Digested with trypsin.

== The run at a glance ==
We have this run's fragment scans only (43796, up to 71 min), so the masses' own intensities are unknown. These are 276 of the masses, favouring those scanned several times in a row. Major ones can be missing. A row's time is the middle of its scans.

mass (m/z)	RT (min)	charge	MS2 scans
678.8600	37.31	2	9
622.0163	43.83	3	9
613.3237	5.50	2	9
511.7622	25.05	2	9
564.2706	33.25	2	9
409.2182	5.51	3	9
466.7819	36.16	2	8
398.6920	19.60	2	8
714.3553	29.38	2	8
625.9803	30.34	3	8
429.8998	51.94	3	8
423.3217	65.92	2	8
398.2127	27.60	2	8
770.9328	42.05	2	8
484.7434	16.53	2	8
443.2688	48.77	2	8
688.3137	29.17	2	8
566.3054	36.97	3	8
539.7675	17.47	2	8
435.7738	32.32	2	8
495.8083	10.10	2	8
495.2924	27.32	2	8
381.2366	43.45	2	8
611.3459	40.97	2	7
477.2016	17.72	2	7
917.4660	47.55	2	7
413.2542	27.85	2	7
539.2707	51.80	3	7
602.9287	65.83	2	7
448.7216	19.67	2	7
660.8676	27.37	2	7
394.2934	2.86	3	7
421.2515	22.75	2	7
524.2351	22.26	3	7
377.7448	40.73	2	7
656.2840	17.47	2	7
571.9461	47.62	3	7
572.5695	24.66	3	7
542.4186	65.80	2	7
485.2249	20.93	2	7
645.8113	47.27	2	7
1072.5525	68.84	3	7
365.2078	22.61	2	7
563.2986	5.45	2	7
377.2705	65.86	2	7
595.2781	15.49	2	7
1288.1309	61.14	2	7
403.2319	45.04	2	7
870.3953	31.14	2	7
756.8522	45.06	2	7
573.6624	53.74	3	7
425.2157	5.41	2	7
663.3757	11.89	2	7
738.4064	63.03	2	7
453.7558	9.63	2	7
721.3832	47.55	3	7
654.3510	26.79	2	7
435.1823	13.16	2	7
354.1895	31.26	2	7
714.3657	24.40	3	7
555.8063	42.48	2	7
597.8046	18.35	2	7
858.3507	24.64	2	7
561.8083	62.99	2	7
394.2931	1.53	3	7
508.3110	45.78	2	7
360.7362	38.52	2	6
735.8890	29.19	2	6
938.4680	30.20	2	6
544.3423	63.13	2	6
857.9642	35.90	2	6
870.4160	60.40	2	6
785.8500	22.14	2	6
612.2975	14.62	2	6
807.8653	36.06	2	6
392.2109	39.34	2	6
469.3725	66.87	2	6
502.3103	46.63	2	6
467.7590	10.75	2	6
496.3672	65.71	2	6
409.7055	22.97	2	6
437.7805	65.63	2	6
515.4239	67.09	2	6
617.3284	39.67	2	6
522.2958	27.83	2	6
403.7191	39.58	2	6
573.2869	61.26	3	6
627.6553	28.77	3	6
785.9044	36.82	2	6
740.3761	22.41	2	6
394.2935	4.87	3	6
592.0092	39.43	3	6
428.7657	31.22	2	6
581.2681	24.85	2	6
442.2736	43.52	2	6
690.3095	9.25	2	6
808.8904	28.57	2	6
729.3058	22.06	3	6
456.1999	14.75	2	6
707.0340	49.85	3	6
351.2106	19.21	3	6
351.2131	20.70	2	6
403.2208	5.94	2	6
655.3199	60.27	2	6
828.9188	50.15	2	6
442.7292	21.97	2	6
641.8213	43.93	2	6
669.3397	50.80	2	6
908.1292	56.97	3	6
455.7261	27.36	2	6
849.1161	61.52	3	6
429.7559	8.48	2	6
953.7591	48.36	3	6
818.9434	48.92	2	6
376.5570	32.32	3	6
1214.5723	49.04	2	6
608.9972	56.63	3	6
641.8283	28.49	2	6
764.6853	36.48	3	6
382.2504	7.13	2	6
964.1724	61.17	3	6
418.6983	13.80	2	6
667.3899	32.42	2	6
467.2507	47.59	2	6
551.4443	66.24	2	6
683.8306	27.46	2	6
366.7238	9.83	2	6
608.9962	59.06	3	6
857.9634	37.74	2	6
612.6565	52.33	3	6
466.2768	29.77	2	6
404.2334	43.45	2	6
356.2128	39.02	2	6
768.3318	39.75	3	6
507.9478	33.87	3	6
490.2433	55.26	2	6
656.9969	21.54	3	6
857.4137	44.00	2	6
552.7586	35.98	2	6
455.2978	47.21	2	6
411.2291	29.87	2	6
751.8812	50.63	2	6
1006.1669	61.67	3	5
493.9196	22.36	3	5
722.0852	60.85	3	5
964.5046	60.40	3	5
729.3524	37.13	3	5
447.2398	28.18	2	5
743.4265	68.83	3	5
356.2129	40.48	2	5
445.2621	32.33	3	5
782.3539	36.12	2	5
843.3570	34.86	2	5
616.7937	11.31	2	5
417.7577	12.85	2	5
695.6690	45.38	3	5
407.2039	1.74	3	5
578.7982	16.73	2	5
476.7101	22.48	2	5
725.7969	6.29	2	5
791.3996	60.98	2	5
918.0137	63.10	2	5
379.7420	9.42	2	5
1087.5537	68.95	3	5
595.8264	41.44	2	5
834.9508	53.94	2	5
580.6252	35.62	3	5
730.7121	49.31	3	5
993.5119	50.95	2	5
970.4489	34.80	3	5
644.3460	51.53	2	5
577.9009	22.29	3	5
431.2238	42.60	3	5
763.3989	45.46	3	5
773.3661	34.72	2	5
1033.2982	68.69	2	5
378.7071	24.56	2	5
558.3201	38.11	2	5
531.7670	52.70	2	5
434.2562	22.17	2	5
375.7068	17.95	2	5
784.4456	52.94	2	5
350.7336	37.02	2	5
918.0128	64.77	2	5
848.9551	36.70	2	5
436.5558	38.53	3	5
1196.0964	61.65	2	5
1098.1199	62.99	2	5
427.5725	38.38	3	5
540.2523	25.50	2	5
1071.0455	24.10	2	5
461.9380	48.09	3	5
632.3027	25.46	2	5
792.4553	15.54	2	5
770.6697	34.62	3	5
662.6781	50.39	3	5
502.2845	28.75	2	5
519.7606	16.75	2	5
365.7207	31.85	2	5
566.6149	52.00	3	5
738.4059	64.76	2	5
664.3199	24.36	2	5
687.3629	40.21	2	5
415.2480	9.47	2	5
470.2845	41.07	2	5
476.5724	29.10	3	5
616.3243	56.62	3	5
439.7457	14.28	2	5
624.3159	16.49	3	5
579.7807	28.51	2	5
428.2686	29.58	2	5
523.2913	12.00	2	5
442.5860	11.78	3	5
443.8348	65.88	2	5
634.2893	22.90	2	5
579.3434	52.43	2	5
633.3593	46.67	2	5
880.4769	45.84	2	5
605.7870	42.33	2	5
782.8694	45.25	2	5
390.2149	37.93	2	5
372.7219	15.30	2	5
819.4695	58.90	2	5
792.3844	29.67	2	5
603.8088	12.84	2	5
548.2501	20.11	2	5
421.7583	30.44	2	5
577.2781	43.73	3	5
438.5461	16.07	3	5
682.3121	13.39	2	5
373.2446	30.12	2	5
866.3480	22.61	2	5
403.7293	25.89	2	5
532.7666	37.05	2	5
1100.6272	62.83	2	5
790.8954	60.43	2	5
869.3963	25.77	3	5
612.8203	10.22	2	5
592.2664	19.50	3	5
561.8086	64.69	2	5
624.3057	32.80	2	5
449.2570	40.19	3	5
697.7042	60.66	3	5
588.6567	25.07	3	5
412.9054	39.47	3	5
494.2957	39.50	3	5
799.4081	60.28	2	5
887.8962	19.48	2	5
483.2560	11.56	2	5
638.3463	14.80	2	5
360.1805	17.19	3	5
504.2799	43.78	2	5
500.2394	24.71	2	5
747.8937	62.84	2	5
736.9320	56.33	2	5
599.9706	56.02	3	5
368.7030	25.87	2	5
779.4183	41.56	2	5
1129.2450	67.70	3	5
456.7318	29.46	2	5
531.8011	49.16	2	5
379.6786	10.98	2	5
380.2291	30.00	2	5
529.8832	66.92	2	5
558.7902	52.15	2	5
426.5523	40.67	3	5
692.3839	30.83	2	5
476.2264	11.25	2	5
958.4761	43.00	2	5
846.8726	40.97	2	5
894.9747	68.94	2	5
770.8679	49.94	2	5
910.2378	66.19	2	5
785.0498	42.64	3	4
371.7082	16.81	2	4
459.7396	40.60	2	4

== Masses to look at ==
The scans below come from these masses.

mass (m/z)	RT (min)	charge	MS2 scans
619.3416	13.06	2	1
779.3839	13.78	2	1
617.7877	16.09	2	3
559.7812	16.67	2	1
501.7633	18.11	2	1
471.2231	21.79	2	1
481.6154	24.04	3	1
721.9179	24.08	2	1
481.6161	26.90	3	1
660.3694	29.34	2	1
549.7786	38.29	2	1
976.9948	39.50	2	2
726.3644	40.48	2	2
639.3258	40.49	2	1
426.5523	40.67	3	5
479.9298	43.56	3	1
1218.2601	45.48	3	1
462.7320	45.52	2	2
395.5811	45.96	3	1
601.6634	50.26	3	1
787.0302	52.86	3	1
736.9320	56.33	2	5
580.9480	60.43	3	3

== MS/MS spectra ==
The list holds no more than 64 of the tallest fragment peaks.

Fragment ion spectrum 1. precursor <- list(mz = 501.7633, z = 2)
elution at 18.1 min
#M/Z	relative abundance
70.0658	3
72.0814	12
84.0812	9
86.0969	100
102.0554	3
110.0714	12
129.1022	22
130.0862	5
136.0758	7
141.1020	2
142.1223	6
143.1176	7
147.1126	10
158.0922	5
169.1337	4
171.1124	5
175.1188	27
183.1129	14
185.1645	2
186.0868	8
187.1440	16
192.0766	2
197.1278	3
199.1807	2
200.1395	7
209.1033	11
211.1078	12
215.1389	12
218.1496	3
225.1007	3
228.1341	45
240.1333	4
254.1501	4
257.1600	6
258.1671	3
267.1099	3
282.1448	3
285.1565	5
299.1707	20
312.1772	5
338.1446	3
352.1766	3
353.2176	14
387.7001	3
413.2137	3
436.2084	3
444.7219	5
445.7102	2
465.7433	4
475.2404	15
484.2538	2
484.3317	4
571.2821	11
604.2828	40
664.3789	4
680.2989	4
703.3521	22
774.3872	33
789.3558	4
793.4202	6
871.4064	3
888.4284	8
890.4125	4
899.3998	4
Peptide candidates: {"LNAVEYHR via the M+1 peak": 0.99}
What each peak is:
* 72.08 = immonium V
* 86.10 = immonium L/I
* 102.06 = immonium E
* 110.07 = immonium H
* 136.08 = immonium Y
* 143.12 = int AV-CO
* 158.09 = y1-NH3
* 171.11 = int AV
* 175.12 = y1
* 186.09 = int NA
* 200.14 = a2
* 211.11 = b2-NH3
* 228.13 = b2
* 282.14 = b3-NH3
* 285.16 = int NAV
* 299.17 = b3
* 312.18 = y2
* 352.18 = y5++
* 387.70 = y6++
* 436.21 = y7-NH3++
* 444.72 = y7++
* 475.24 = y3
* 604.28 = y4
* 703.35 = y5
* 774.39 = y6
* 871.41 = y7-NH3
* 888.43 = y7

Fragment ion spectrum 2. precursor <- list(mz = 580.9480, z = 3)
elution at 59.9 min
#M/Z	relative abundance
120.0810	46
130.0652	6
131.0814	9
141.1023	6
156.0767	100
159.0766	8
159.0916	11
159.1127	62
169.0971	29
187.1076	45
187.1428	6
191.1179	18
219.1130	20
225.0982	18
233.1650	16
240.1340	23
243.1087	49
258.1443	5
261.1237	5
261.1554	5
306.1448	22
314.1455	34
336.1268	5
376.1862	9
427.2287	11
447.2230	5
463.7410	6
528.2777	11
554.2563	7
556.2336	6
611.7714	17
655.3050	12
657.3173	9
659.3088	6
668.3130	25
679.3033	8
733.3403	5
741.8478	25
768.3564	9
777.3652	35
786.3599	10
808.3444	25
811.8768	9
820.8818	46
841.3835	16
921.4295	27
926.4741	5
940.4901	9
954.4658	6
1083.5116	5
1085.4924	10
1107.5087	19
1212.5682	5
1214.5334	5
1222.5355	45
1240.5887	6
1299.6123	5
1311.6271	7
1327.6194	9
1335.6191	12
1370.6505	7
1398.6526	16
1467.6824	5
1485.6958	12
Peptide candidates: unassigned

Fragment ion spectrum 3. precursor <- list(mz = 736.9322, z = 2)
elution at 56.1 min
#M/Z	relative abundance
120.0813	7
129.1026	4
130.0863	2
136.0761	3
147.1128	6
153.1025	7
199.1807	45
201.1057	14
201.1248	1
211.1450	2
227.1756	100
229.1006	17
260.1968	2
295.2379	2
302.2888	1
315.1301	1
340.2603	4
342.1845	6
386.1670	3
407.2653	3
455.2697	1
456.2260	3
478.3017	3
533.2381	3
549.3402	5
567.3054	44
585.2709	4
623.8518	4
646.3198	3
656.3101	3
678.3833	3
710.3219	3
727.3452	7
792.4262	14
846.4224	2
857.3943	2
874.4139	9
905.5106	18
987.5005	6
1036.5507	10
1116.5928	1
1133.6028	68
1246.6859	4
Peptide candidates: {"ILIPMINEAAFIK": 0.99}
What each peak is:
* 120.08 = immonium F
* 129.10 = y1-H2O
* 130.09 = y1-NH3
* 147.11 = y1
* 199.18 = a2
* 201.11 = int PM-CO
* 211.15 = int IP
* 227.18 = b2
* 229.10 = int PM
* 260.20 = y2
* 315.13 = int NEA
* 340.26 = b3
* 342.18 = int IPM
* 386.17 = int NEAA
* 407.27 = y3
* 455.27 = int LIPM
* 456.23 = int PMIN
* 478.30 = y4
* 549.34 = y5
* 567.31 = y10++
* 585.27 = int PMINE
* 623.85 = y11++
* 656.31 = int PMINEA
* 678.38 = y6
* 792.43 = y7
* 905.51 = y8
* 1036.55 = y9
* 1133.60 = y10
* 1246.69 = y11

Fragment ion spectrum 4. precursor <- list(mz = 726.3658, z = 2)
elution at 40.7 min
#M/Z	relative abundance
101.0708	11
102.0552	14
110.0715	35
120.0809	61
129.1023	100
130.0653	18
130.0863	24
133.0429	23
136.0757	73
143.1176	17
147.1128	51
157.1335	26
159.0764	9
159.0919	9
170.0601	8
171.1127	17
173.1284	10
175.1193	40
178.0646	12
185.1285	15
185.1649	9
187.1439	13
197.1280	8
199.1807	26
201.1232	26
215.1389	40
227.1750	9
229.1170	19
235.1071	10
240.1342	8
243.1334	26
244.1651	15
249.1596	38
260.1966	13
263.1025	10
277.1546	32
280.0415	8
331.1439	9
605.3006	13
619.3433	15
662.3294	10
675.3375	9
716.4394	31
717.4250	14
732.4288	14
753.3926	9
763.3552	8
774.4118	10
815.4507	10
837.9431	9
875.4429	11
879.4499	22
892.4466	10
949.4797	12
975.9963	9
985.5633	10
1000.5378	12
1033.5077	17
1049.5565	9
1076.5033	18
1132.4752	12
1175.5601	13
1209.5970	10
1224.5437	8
Peptide candidates: {"LIDDGYVGGGM[Oxidation]IPK via the M+1 peak": 0.50}
What each peak is:
* 129.10 = y1-H2O
* 130.09 = y1-NH3
* 136.08 = immonium Y
* 147.11 = y1
* 199.18 = a2
* 227.18 = b2
* 244.17 = y2
* 675.34 = y7
* 774.41 = y8
* 1224.54 = y12

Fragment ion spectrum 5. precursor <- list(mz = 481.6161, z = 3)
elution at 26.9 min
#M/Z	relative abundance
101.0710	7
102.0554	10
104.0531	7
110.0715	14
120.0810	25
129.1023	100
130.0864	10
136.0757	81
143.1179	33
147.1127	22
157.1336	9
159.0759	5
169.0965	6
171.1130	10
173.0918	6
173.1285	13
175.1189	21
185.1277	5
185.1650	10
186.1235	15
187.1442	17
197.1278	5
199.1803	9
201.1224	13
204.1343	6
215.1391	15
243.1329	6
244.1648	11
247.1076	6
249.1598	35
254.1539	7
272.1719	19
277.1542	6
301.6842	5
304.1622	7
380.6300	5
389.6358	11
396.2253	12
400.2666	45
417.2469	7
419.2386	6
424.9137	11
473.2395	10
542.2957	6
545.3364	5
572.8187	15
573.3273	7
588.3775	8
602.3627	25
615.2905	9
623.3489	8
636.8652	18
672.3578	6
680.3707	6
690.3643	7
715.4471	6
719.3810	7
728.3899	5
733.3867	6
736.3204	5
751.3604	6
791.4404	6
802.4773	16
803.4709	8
Peptide candidates: {"GVKGEAVSIGKLER": 0.98}
What each peak is:
* 102.06 = immonium E
* 129.10 = a2
* 175.12 = y1
* 301.68 = y5++
* 304.16 = y2
* 417.25 = y3
* 542.30 = b6
* 545.34 = y4
* 602.36 = y5
* 623.35 = b7-H2O
* 715.45 = y6
* 728.39 = b8
* 802.48 = y7

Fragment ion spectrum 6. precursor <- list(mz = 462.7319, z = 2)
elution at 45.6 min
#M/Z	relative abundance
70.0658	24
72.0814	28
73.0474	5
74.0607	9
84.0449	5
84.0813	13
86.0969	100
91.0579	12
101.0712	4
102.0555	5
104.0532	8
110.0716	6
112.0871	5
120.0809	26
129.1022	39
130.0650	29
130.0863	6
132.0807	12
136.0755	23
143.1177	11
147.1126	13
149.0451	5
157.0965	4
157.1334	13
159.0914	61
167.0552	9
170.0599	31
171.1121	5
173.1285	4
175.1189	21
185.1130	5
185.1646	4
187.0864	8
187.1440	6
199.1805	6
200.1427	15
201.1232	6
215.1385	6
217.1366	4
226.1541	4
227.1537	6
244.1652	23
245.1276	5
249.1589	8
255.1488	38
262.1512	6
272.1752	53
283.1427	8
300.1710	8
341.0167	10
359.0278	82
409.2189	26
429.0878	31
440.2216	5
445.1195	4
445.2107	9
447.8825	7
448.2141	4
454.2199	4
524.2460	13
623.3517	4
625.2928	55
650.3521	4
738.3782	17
Peptide candidates: {"WLTDFSR": 0.99}
What each peak is:
* 74.06 = immonium T
* 86.10 = immonium L/I
* 112.09 = immonium R-NH3
* 120.08 = immonium F
* 159.09 = immonium W
* 175.12 = y1
* 245.13 = y2-NH3
* 262.15 = y2
* 272.18 = a2
* 300.17 = b2
* 409.22 = y3
* 454.22 = parent-NH3++
* 524.25 = y4
* 625.29 = y5
* 738.38 = y6

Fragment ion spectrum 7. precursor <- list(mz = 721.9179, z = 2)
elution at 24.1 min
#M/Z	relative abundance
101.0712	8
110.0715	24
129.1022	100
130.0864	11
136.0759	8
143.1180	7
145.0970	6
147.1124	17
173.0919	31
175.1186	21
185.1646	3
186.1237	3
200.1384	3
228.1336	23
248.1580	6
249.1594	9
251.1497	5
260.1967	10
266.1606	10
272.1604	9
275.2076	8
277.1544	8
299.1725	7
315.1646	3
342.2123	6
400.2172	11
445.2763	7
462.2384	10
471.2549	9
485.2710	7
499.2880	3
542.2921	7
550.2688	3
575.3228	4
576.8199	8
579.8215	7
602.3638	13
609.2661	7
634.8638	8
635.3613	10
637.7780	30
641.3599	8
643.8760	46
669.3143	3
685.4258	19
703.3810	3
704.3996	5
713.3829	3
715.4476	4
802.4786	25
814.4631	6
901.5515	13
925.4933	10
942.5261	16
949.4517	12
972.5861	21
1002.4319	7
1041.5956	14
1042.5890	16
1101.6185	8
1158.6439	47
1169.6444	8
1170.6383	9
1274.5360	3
The same neutral mass as scan 5, at another charge, but 3 min earlier. Recurring here: that scan's b6, y1, y5, y6 and y7.
Peptide candidates: {"GVKGEAVSIGKLER": 0.99}
What each peak is:
* 129.10 = a2
* 175.12 = y1
* 186.12 = int KG
* 315.16 = int KGE
* 342.21 = b4
* 400.22 = y3-NH3
* 471.25 = b5
* 542.29 = b6
* 579.82 = y11++
* 602.36 = y5
* 634.86 = b13++
* 635.36 = y12-NH3++
* 641.36 = b7
* 643.88 = y12++
* 715.45 = y6
* 802.48 = y7
* 901.55 = y8
* 972.59 = y9
* 1101.62 = y10
* 1158.64 = y11

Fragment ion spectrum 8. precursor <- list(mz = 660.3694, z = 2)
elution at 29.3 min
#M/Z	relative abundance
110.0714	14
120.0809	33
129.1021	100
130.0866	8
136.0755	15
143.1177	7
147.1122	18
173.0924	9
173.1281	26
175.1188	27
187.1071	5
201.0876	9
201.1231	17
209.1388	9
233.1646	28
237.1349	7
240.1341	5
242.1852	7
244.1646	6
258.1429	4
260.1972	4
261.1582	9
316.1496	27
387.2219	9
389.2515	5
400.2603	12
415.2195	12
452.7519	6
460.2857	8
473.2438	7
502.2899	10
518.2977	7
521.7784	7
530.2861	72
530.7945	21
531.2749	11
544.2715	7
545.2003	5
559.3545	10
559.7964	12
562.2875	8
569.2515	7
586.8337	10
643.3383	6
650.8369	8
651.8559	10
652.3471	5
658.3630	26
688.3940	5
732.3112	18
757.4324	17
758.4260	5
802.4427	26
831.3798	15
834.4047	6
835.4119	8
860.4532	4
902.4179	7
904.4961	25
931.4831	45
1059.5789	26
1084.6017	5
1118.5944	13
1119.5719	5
Peptide candidates: {"FLKENEVATIR": 0.99}
What each peak is:
* 120.08 = immonium F
* 175.12 = y1
* 233.16 = a2
* 261.16 = b2
* 389.25 = b3
* 460.29 = y4
* 518.30 = b4
* 521.78 = y9-NH3++
* 530.29 = y9++
* 559.35 = y5
* 586.83 = y10++
* 651.86 = parent-NH3++
* 688.39 = y6
* 802.44 = y7
* 860.45 = b7
* 931.48 = b8
* 1059.58 = y9
Further peaks fit a co-eluting peptide: AEDTAVYYC[Carbamidomethyl]AR (2+), giving b2 201.09, y4 569.25, y5 732.31, y6 831.38, y7 902.42

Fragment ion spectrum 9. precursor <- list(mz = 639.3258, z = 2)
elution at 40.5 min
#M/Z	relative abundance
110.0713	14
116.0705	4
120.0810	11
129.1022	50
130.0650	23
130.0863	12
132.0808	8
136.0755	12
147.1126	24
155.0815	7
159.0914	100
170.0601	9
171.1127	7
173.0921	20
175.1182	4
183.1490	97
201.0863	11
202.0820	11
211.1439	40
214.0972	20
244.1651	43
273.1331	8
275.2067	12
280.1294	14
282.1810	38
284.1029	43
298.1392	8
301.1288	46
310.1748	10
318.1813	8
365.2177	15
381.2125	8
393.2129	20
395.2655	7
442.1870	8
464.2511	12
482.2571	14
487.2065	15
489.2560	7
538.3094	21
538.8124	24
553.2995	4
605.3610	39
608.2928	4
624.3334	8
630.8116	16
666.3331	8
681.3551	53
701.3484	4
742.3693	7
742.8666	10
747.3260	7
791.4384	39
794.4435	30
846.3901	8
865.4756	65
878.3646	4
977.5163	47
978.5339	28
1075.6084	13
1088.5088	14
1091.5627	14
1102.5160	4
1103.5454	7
Peptide candidates: {"WNWWGSSVKK": 0.99}
What each peak is:
* 129.10 = y1-H2O
* 130.09 = y1-NH3
* 147.11 = y1
* 159.09 = immonium W
* 273.13 = a2
* 275.21 = y2
* 284.10 = b2-NH3
* 301.13 = b2
* 487.21 = b3
* 605.36 = y6
* 630.81 = parent-NH3++
* 791.44 = y7
* 977.52 = y8
* 1091.56 = y9

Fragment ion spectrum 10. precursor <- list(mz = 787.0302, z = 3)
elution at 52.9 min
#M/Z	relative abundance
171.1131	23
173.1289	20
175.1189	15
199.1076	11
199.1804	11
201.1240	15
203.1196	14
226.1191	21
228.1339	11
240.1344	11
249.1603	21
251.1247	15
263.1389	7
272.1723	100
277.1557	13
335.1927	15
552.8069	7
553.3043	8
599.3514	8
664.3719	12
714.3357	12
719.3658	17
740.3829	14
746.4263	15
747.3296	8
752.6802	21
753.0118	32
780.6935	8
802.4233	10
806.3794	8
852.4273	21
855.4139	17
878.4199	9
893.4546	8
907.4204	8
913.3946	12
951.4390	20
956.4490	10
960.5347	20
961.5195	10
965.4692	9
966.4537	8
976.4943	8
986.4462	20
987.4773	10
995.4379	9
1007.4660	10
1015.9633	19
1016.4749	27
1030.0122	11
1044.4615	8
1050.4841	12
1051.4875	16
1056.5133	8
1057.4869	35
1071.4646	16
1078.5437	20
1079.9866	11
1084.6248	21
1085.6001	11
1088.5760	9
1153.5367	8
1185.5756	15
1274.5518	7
Peptide candidates: {"TPQEAQEEMQKAMDEYLSTK via the M+2 peak": 0.99}
What each peak is:
* 171.11 = a2
* 199.11 = b2
* 335.19 = y3
* 714.34 = y12-NH3++
* 740.38 = y6
* 752.68 = y19+++
* 753.01 = y19+++ isotope
* 780.69 = parent-NH3+++
* 855.41 = y7
* 907.42 = y15-NH3++
* 913.39 = b8
* 951.44 = y16++
* 986.45 = y8
* 1015.96 = y17++
* 1057.49 = y9
* 1071.46 = y18-NH3++
* 1079.99 = y18++
* 1185.58 = y10

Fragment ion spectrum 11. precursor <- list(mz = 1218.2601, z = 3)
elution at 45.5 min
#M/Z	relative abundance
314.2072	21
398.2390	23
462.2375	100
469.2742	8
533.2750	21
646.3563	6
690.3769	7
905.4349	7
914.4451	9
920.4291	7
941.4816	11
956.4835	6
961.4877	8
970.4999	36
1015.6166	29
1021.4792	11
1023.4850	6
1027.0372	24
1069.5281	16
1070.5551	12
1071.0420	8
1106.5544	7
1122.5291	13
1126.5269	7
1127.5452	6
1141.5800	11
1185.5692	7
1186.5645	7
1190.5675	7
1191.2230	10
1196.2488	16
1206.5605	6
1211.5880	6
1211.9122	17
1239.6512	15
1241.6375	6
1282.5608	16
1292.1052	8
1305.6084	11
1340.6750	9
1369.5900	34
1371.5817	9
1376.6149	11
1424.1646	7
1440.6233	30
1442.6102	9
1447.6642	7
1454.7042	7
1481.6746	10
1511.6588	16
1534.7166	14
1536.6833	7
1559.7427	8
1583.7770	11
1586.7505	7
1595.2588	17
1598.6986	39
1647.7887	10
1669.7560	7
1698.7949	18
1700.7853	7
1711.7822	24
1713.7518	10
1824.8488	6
Peptide candidates: {"TIVYNVNHQGLTNEDKIISAASC[Carbamidomethyl]TTNC[Carbamidomethyl]LAPM[Oxidation]AK via the M+2 peak": 0.90, "TIVYNVNHQGLTNEDKIISAASC[Carbamidomethyl]TTNC[Carbamidomethyl]LAP[Oxidation]MAK via the M+2 peak": 0.05}
The site of the modification is ambiguous.
What each peak is for the leading candidate:
* 314.21 = b3
* 398.24 = y4-CH4SO
* 462.24 = y4
* 469.27 = y5-CH4SO
* 533.28 = y5
* 646.36 = y6
* 690.38 = b6
* 905.43 = b16-NH3++
* 920.43 = y8
* 941.48 = b8
* 961.49 = b17-H2O++
* 970.50 = b17++
* 1021.48 = y9
* 1027.04 = b18++
* 1069.53 = b9
* 1070.56 = b19++
* 1122.53 = y10
* 1141.58 = b21++
* 1196.25 = parent-CH4SO+++
* 1206.56 = y22++
* 1211.59 = parent-H2O+++
* 1211.91 = parent-NH3+++
* 1239.65 = b11
* 1282.56 = y11
* 1340.68 = b12
* 1369.59 = y12
* 1424.16 = y26++
* 1440.62 = y13
* 1447.66 = y14-CH4SO
* 1511.66 = y14
* 1559.74 = b28++
* 1583.78 = b14
* 1586.75 = b29-NH3++
* 1595.26 = b29++
* 1598.70 = y15
* 1647.79 = y16-CH4SO
* 1698.79 = b15
* 1711.78 = y16
* 1824.85 = y17

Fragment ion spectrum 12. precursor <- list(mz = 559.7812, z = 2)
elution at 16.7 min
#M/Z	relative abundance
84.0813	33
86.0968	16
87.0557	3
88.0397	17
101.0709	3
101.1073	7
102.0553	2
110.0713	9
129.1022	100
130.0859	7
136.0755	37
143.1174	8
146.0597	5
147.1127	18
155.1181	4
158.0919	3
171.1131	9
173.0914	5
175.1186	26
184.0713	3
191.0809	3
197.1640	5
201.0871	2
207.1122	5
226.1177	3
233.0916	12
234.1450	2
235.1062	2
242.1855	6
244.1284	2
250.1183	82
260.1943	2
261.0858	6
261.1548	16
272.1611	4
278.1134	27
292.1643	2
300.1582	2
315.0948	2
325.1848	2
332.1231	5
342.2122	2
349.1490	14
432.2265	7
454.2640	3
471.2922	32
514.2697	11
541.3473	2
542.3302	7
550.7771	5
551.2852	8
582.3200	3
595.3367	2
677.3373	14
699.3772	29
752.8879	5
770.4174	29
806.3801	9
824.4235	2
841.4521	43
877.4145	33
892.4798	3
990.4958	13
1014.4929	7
Peptide candidates: {"NYAGNQPINK": 0.80}
What each peak is:
* 84.08 = immonium K-NH3
* 86.10 = immonium L/I
* 87.06 = a1
* 101.07 = immonium Q
* 101.11 = immonium K
* 129.10 = y1-H2O
* 130.09 = y1-NH3
* 136.08 = immonium Y
* 147.11 = y1
* 207.11 = int YA-CO
* 226.12 = int QP
* 235.11 = int YA
* 244.13 = y2-NH3
* 250.12 = a2
* 261.09 = b2-NH3
* 261.15 = y2
* 278.11 = b2
* 325.18 = int PIN
* 332.12 = b3-NH3
* 349.15 = b3
* 454.26 = y4-NH3
* 471.29 = y4
* 550.78 = parent-H2O++
* 582.32 = y5-NH3
* 770.42 = y7
* 824.42 = y8-NH3
* 841.45 = y8
Further peaks fit a co-eluting peptide: KLAEYGPQGR (2+), giving y1 175.12, b2 242.19, y5 514.27, y6 677.34, y7 806.38, y8 877.41, y9 990.50

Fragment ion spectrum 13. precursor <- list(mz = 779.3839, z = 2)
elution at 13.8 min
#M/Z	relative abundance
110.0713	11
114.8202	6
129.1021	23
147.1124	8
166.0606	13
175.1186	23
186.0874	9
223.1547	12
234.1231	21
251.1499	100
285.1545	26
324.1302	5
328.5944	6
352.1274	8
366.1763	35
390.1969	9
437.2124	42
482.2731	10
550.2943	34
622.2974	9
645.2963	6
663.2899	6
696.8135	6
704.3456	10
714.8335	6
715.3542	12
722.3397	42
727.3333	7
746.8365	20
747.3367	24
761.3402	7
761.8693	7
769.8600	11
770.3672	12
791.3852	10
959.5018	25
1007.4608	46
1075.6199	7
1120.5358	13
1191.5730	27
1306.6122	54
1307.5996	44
Peptide candidates: {"LHDAISESAKDNEK via the M+1 peak": 0.99}
What each peak is:
* 110.07 = immonium H
* 129.10 = y1-H2O
* 147.11 = y1
* 223.15 = a2
* 251.15 = b2
* 324.13 = int HDA
* 366.18 = b3
* 390.20 = y3
* 437.21 = b4
* 550.29 = b5
* 645.30 = y12-NH3++
* 696.81 = b13-H2O++
* 704.35 = y6
* 722.34 = y13++
* 770.37 = parent-NH3++
* 791.39 = y7
* 1007.46 = y9
* 1120.54 = y10
* 1191.57 = y11
* 1306.61 = y12

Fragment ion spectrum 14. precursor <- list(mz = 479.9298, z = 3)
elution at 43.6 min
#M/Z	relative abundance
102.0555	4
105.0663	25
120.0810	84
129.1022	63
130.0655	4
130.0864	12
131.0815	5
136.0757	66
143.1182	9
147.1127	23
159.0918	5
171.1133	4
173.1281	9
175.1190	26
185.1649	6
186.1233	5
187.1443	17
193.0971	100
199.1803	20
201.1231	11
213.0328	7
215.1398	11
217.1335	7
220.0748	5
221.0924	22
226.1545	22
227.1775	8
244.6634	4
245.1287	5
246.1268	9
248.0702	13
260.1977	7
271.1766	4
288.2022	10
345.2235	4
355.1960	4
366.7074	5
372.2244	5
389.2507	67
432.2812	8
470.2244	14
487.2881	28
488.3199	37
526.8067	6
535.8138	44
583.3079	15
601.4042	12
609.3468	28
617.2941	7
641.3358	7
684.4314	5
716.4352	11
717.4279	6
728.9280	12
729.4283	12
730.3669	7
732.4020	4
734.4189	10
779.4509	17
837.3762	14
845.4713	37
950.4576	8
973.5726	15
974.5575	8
Peptide candidates: {"GYFPVEDLKTLR": 0.90}
What each peak is:
* 102.06 = immonium E
* 120.08 = immonium F
* 136.08 = immonium Y
* 175.12 = y1
* 186.12 = y3-H2O++
* 187.14 = int TL-CO
* 193.10 = a2
* 215.14 = int TL
* 217.13 = int FP-CO
* 221.09 = b2
* 245.13 = int FP
* 271.18 = y2-NH3
* 288.20 = y2
* 372.22 = y3-NH3
* 389.25 = y3
* 487.29 = y8++
* 526.81 = y9-H2O++
* 535.81 = y9++
* 609.35 = y10++
* 973.57 = y8

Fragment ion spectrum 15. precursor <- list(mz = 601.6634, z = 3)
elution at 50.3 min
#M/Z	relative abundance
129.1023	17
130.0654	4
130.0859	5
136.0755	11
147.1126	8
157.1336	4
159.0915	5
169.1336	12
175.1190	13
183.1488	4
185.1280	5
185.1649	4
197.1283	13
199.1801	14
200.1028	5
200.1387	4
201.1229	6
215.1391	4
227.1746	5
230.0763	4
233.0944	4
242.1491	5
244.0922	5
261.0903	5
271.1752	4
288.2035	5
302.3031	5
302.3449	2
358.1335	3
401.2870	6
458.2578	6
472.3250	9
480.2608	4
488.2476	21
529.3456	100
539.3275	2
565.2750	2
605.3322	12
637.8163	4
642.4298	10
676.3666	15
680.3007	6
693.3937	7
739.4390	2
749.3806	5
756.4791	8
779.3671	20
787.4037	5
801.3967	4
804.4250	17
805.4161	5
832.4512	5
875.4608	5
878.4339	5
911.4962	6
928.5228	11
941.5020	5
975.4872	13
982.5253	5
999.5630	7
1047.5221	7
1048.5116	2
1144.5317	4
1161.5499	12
Peptide candidates: {"LQIQFQQLQASETLR": 0.90}
What each peak is:
* 175.12 = y1
* 242.15 = b2
* 271.18 = y2-NH3
* 288.20 = y2
* 605.33 = y5
* 676.37 = y6
* 787.40 = y7-NH3
* 804.43 = y7
* 982.53 = b8-NH3
* 999.56 = b8

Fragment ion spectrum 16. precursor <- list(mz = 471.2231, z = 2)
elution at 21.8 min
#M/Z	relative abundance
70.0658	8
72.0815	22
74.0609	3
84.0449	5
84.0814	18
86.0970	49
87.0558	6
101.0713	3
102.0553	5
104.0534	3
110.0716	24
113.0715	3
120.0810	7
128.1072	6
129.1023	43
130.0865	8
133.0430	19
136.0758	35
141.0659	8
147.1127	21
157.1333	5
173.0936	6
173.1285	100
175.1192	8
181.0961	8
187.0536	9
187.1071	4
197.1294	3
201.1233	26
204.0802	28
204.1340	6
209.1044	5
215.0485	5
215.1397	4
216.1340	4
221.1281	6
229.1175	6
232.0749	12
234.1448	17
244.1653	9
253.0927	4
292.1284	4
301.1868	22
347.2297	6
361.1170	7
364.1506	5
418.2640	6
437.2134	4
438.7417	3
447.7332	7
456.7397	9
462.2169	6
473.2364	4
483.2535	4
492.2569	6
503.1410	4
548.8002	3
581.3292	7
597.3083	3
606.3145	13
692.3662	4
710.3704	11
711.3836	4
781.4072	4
Peptide candidates: {"C[Carbamidomethyl]AEYALSK": 0.99}
What each peak is:
* 84.04 = immonium E-H2O
* 84.08 = immonium K-NH3
* 86.10 = immonium L/I
* 102.06 = immonium E
* 129.10 = y1-H2O
* 130.09 = y1-NH3
* 133.04 = a1
* 136.08 = immonium Y
* 147.11 = y1
* 201.12 = y4-NH3++
* 204.08 = a2
* 216.13 = y2-H2O
* 232.07 = b2
* 234.14 = y2
* 347.23 = y3
* 361.12 = b3
* 364.15 = int AEY
* 418.26 = y4
* 462.22 = parent-H2O++
* 581.33 = y5
* 692.37 = y6-H2O
* 710.37 = y6
* 781.41 = y7

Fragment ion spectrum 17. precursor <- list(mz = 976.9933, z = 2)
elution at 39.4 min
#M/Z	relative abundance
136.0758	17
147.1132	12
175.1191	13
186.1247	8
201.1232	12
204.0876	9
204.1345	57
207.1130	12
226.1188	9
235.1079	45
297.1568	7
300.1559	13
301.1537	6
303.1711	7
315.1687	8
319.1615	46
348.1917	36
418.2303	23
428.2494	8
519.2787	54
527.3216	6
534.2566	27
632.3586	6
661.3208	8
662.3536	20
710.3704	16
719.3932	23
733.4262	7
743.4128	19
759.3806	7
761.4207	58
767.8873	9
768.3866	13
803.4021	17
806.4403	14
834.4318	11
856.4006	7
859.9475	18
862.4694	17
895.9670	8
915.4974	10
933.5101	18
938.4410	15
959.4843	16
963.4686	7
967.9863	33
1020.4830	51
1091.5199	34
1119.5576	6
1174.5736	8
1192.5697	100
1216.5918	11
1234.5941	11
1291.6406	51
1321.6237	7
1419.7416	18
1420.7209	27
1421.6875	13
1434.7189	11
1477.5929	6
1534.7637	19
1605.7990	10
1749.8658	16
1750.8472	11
Peptide candidates: {"YALADKVTAGEDSITVDGK": 0.99}
What each peak is:
* 136.08 = immonium Y
* 147.11 = y1
* 186.12 = y2-H2O
* 201.12 = int VT
* 204.13 = y2
* 207.11 = a2
* 235.11 = b2
* 300.16 = int LAD
* 301.15 = y3-H2O
* 315.17 = int ADK
* 319.16 = y3
* 348.19 = b3
* 418.23 = y4
* 428.25 = int LADK
* 519.28 = y5
* 534.26 = b5
* 632.36 = y6
* 661.32 = b13++
* 662.35 = b6
* 710.37 = y14++
* 719.39 = y7
* 733.43 = a7
* 743.41 = b7-H2O
* 759.38 = b15-H2O++
* 761.42 = b7
* 767.89 = y15++
* 768.39 = b15++
* 803.40 = y16++
* 834.43 = y8
* 859.95 = y17++
* 862.47 = b8
* 915.50 = b9-H2O
* 933.51 = b9
* 963.47 = y9
* 967.99 = parent-H2O++
* 1020.48 = y10
* 1091.52 = y11
* 1119.56 = b11
* 1174.57 = y12-H2O
* 1192.57 = y12
* 1216.59 = b12-H2O
* 1234.59 = b12
* 1291.64 = y13
* 1321.62 = b13
* 1419.74 = y14
* 1434.72 = b14
* 1534.76 = y15
* 1605.80 = y16
* 1749.87 = b17

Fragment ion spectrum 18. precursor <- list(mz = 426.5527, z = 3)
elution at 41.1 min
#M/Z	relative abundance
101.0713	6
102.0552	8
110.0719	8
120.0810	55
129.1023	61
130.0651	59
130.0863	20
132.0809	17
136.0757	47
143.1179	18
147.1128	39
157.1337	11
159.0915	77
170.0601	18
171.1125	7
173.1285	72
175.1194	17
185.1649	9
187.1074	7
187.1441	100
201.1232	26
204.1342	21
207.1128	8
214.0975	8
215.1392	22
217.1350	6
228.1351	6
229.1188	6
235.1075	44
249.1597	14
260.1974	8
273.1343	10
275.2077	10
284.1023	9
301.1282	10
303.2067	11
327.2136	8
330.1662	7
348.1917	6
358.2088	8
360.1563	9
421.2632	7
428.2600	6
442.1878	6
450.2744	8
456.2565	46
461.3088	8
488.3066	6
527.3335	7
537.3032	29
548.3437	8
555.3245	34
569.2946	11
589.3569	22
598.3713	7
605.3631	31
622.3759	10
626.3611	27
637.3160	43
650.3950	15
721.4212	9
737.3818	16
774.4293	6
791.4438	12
Same neutral mass as scan 9, in a different charge state. Shared peaks include that scan's b2, y1, y2, y6 and y7.
Peptide candidates: {"WNWWGSSVKK": 0.99}
What each peak is:
* 129.10 = y1-H2O
* 130.09 = y1-NH3
* 147.11 = y1
* 159.09 = immonium W
* 273.13 = a2
* 275.21 = y2
* 284.10 = b2-NH3
* 301.13 = b2
* 461.31 = y4
* 548.34 = y5
* 605.36 = y6
* 791.44 = y7

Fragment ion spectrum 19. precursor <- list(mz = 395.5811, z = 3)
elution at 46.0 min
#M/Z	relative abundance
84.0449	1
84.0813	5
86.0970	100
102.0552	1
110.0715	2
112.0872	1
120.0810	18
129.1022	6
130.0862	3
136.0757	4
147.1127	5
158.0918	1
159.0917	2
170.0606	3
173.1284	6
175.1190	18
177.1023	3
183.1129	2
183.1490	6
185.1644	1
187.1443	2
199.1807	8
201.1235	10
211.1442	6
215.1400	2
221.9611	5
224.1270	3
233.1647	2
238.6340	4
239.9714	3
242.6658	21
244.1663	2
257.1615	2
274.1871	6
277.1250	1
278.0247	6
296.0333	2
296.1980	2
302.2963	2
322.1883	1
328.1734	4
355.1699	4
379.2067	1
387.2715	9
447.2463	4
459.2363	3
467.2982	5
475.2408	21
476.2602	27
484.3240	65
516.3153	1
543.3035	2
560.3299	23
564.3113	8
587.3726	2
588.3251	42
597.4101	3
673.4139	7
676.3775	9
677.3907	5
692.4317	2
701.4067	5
Peptide candidates: {"RNGFLLPLVR": 0.99}
What each peak is:
* 86.10 = immonium L/I
* 112.09 = immonium R-NH3
* 120.08 = immonium F
* 158.09 = y1-NH3
* 175.12 = y1
* 183.15 = int LP-CO
* 211.14 = int LP
* 242.67 = y4++
* 257.16 = y2-NH3
* 274.19 = y2
* 328.17 = b3
* 387.27 = y3
* 447.25 = a4
* 467.30 = y4-NH3
* 475.24 = b4
* 484.32 = y4
* 560.33 = a5
* 588.33 = b5
* 597.41 = y5
* 673.41 = a6
* 701.41 = b6

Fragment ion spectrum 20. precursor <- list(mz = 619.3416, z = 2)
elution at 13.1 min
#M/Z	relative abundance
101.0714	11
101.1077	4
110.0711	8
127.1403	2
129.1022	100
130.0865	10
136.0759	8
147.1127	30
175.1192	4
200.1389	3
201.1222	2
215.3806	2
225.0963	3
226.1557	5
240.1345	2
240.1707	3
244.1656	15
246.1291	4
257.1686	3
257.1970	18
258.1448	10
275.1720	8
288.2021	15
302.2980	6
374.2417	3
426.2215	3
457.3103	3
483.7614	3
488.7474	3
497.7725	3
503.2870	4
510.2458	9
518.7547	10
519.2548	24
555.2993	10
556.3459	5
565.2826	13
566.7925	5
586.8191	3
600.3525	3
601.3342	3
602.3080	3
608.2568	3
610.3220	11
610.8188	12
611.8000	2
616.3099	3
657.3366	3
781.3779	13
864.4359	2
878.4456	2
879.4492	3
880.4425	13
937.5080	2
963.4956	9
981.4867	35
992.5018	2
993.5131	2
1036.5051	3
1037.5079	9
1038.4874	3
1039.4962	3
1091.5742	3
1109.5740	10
Peptide candidates: {"KKTVYDEVQK": 0.99}
What each peak is:
* 101.07 = immonium Q
* 101.11 = a1
* 129.10 = y1-H2O
* 130.09 = y1-NH3
* 136.08 = immonium Y
* 147.11 = y1
* 240.17 = b2-NH3
* 257.20 = b2
* 258.14 = y2-NH3
* 275.17 = y2
* 374.24 = y3
* 457.31 = b4
* 503.29 = y4
* 555.30 = y9++
* 610.82 = parent-NH3++
* 781.38 = y6
* 864.44 = b7
* 880.44 = y7
* 963.50 = b8
* 981.49 = y8
* 1091.57 = b9
* 1109.57 = y9

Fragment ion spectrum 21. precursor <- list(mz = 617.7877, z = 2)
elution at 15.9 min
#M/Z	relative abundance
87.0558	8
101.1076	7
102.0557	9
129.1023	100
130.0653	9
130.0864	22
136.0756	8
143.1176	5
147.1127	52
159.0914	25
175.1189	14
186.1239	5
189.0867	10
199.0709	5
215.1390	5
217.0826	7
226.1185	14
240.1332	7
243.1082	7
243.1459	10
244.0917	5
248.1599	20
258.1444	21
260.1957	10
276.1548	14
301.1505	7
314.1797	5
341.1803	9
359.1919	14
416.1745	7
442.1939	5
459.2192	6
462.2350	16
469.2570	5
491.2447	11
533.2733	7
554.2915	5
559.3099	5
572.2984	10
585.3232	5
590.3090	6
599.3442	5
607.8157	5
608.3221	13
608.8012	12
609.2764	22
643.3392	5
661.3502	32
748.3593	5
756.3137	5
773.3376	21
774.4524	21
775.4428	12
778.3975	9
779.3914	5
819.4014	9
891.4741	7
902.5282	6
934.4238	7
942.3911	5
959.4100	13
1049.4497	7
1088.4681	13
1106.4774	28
Peptide candidates: {"KGDDANTAWEK": 0.99}
What each peak is:
* 87.06 = immonium N
* 101.11 = a1
* 102.06 = immonium E
* 129.10 = y1-H2O
* 130.09 = y1-NH3
* 147.11 = y1
* 159.09 = immonium W
* 186.12 = b2
* 258.14 = y2-H2O
* 276.15 = y2
* 301.15 = b3
* 416.17 = b4
* 462.24 = y3
* 533.27 = y4
* 609.28 = parent-NH3++
* 748.36 = y6
* 756.31 = b8-NH3
* 773.34 = b8
* 819.40 = y7
* 934.42 = y8
* 942.39 = b9-NH3
* 959.41 = b9
* 1049.45 = y9
* 1088.47 = b10
* 1106.48 = y10

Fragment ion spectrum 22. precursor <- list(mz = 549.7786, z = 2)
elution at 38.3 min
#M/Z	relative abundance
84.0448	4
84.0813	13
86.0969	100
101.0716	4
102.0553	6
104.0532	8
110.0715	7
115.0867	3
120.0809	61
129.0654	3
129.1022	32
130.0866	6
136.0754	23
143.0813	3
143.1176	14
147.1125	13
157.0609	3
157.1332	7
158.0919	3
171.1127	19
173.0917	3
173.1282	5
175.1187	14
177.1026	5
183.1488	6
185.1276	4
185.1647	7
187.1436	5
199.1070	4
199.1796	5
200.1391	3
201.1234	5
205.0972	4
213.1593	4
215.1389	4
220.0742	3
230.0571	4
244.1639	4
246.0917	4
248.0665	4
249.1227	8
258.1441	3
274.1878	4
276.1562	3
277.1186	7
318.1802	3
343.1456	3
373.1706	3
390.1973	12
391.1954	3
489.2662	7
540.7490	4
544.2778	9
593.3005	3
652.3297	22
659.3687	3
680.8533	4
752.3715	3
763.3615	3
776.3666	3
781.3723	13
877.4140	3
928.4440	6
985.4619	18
Peptide candidates: {"LGFEYVNEK": 0.99}
What each peak is:
* 84.04 = immonium E-H2O
* 84.08 = immonium K-NH3
* 86.10 = immonium L/I
* 102.06 = immonium E
* 120.08 = immonium F
* 129.10 = y1-H2O
* 130.09 = y1-NH3
* 136.08 = immonium Y
* 143.12 = a2
* 147.11 = y1
* 171.11 = b2
* 177.10 = int GF-CO
* 205.10 = int GF
* 249.12 = int FE-CO
* 258.14 = y2-H2O
* 276.16 = y2
* 277.12 = int FE
* 318.18 = b3
* 373.17 = y3-NH3
* 390.20 = y3
* 489.27 = y4
* 652.33 = y5
* 763.36 = y6-H2O
* 781.37 = y6
* 928.44 = y7
* 985.46 = y8

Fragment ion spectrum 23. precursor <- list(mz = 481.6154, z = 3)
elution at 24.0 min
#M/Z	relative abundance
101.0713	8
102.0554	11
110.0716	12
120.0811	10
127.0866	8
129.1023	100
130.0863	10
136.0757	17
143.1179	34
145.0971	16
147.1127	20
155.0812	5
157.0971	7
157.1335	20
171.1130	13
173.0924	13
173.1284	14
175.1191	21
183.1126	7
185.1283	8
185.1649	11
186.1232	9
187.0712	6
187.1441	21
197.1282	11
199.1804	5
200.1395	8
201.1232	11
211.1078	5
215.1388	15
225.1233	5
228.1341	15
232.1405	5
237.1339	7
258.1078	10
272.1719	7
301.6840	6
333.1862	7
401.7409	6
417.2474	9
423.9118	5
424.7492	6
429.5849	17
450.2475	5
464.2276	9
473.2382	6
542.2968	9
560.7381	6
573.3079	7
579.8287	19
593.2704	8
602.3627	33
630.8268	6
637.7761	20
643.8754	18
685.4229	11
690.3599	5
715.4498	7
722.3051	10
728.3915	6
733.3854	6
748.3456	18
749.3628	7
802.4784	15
Same precursor as scan 5, but 3 min earlier. Shared peaks include that scan's b6, b8, y1, y3, y5, y5++, y6 and y7.
Peptide candidates: {"GVKGEAVSIGKLER": 0.99}
What each peak is:
* 102.06 = immonium E
* 129.10 = a2
* 157.10 = b2
* 175.12 = y1
* 258.11 = int GEA
* 301.68 = y5++
* 401.74 = y7++
* 417.25 = y3
* 429.58 = y12+++
* 542.30 = b6
* 579.83 = y11++
* 602.36 = y5
* 643.88 = y12++
* 715.45 = y6
* 728.39 = b8
* 802.48 = y7

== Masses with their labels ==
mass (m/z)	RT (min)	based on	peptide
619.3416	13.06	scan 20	KKTVYDEVQK
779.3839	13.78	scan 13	LHDAISESAKDNEK via the M+1 peak
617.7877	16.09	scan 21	KGDDANTAWEK
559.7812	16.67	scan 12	NYAGNQPINK (uncertain)
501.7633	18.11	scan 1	LNAVEYHR via the M+1 peak
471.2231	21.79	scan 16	C[Carbamidomethyl]AEYALSK
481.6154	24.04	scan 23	GVKGEAVSIGKLER
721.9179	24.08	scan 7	GVKGEAVSIGKLER
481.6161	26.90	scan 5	GVKGEAVSIGKLER
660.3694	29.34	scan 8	FLKENEVATIR
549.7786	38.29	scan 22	LGFEYVNEK
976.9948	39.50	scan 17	YALADKVTAGEDSITVDGK
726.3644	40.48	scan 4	LIDDGYVGGGM[Oxidation]IPK via the M+1 peak (uncertain)
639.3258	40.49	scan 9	WNWWGSSVKK
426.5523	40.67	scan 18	WNWWGSSVKK
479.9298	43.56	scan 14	GYFPVEDLKTLR
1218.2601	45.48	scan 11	TIVYNVNHQGLTNEDKIISAASC[Carbamidomethyl]TTNC[Carbamidomethyl]LAPM[Oxidation]AK via the M+2 peak (site uncertain)
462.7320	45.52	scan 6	WLTDFSR
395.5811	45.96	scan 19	RNGFLLPLVR
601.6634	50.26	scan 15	LQIQFQQLQASETLR
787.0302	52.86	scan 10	TPQEAQEEMQKAMDEYLSTK via the M+2 peak
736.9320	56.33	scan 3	ILIPMINEAAFIK
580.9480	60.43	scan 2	no label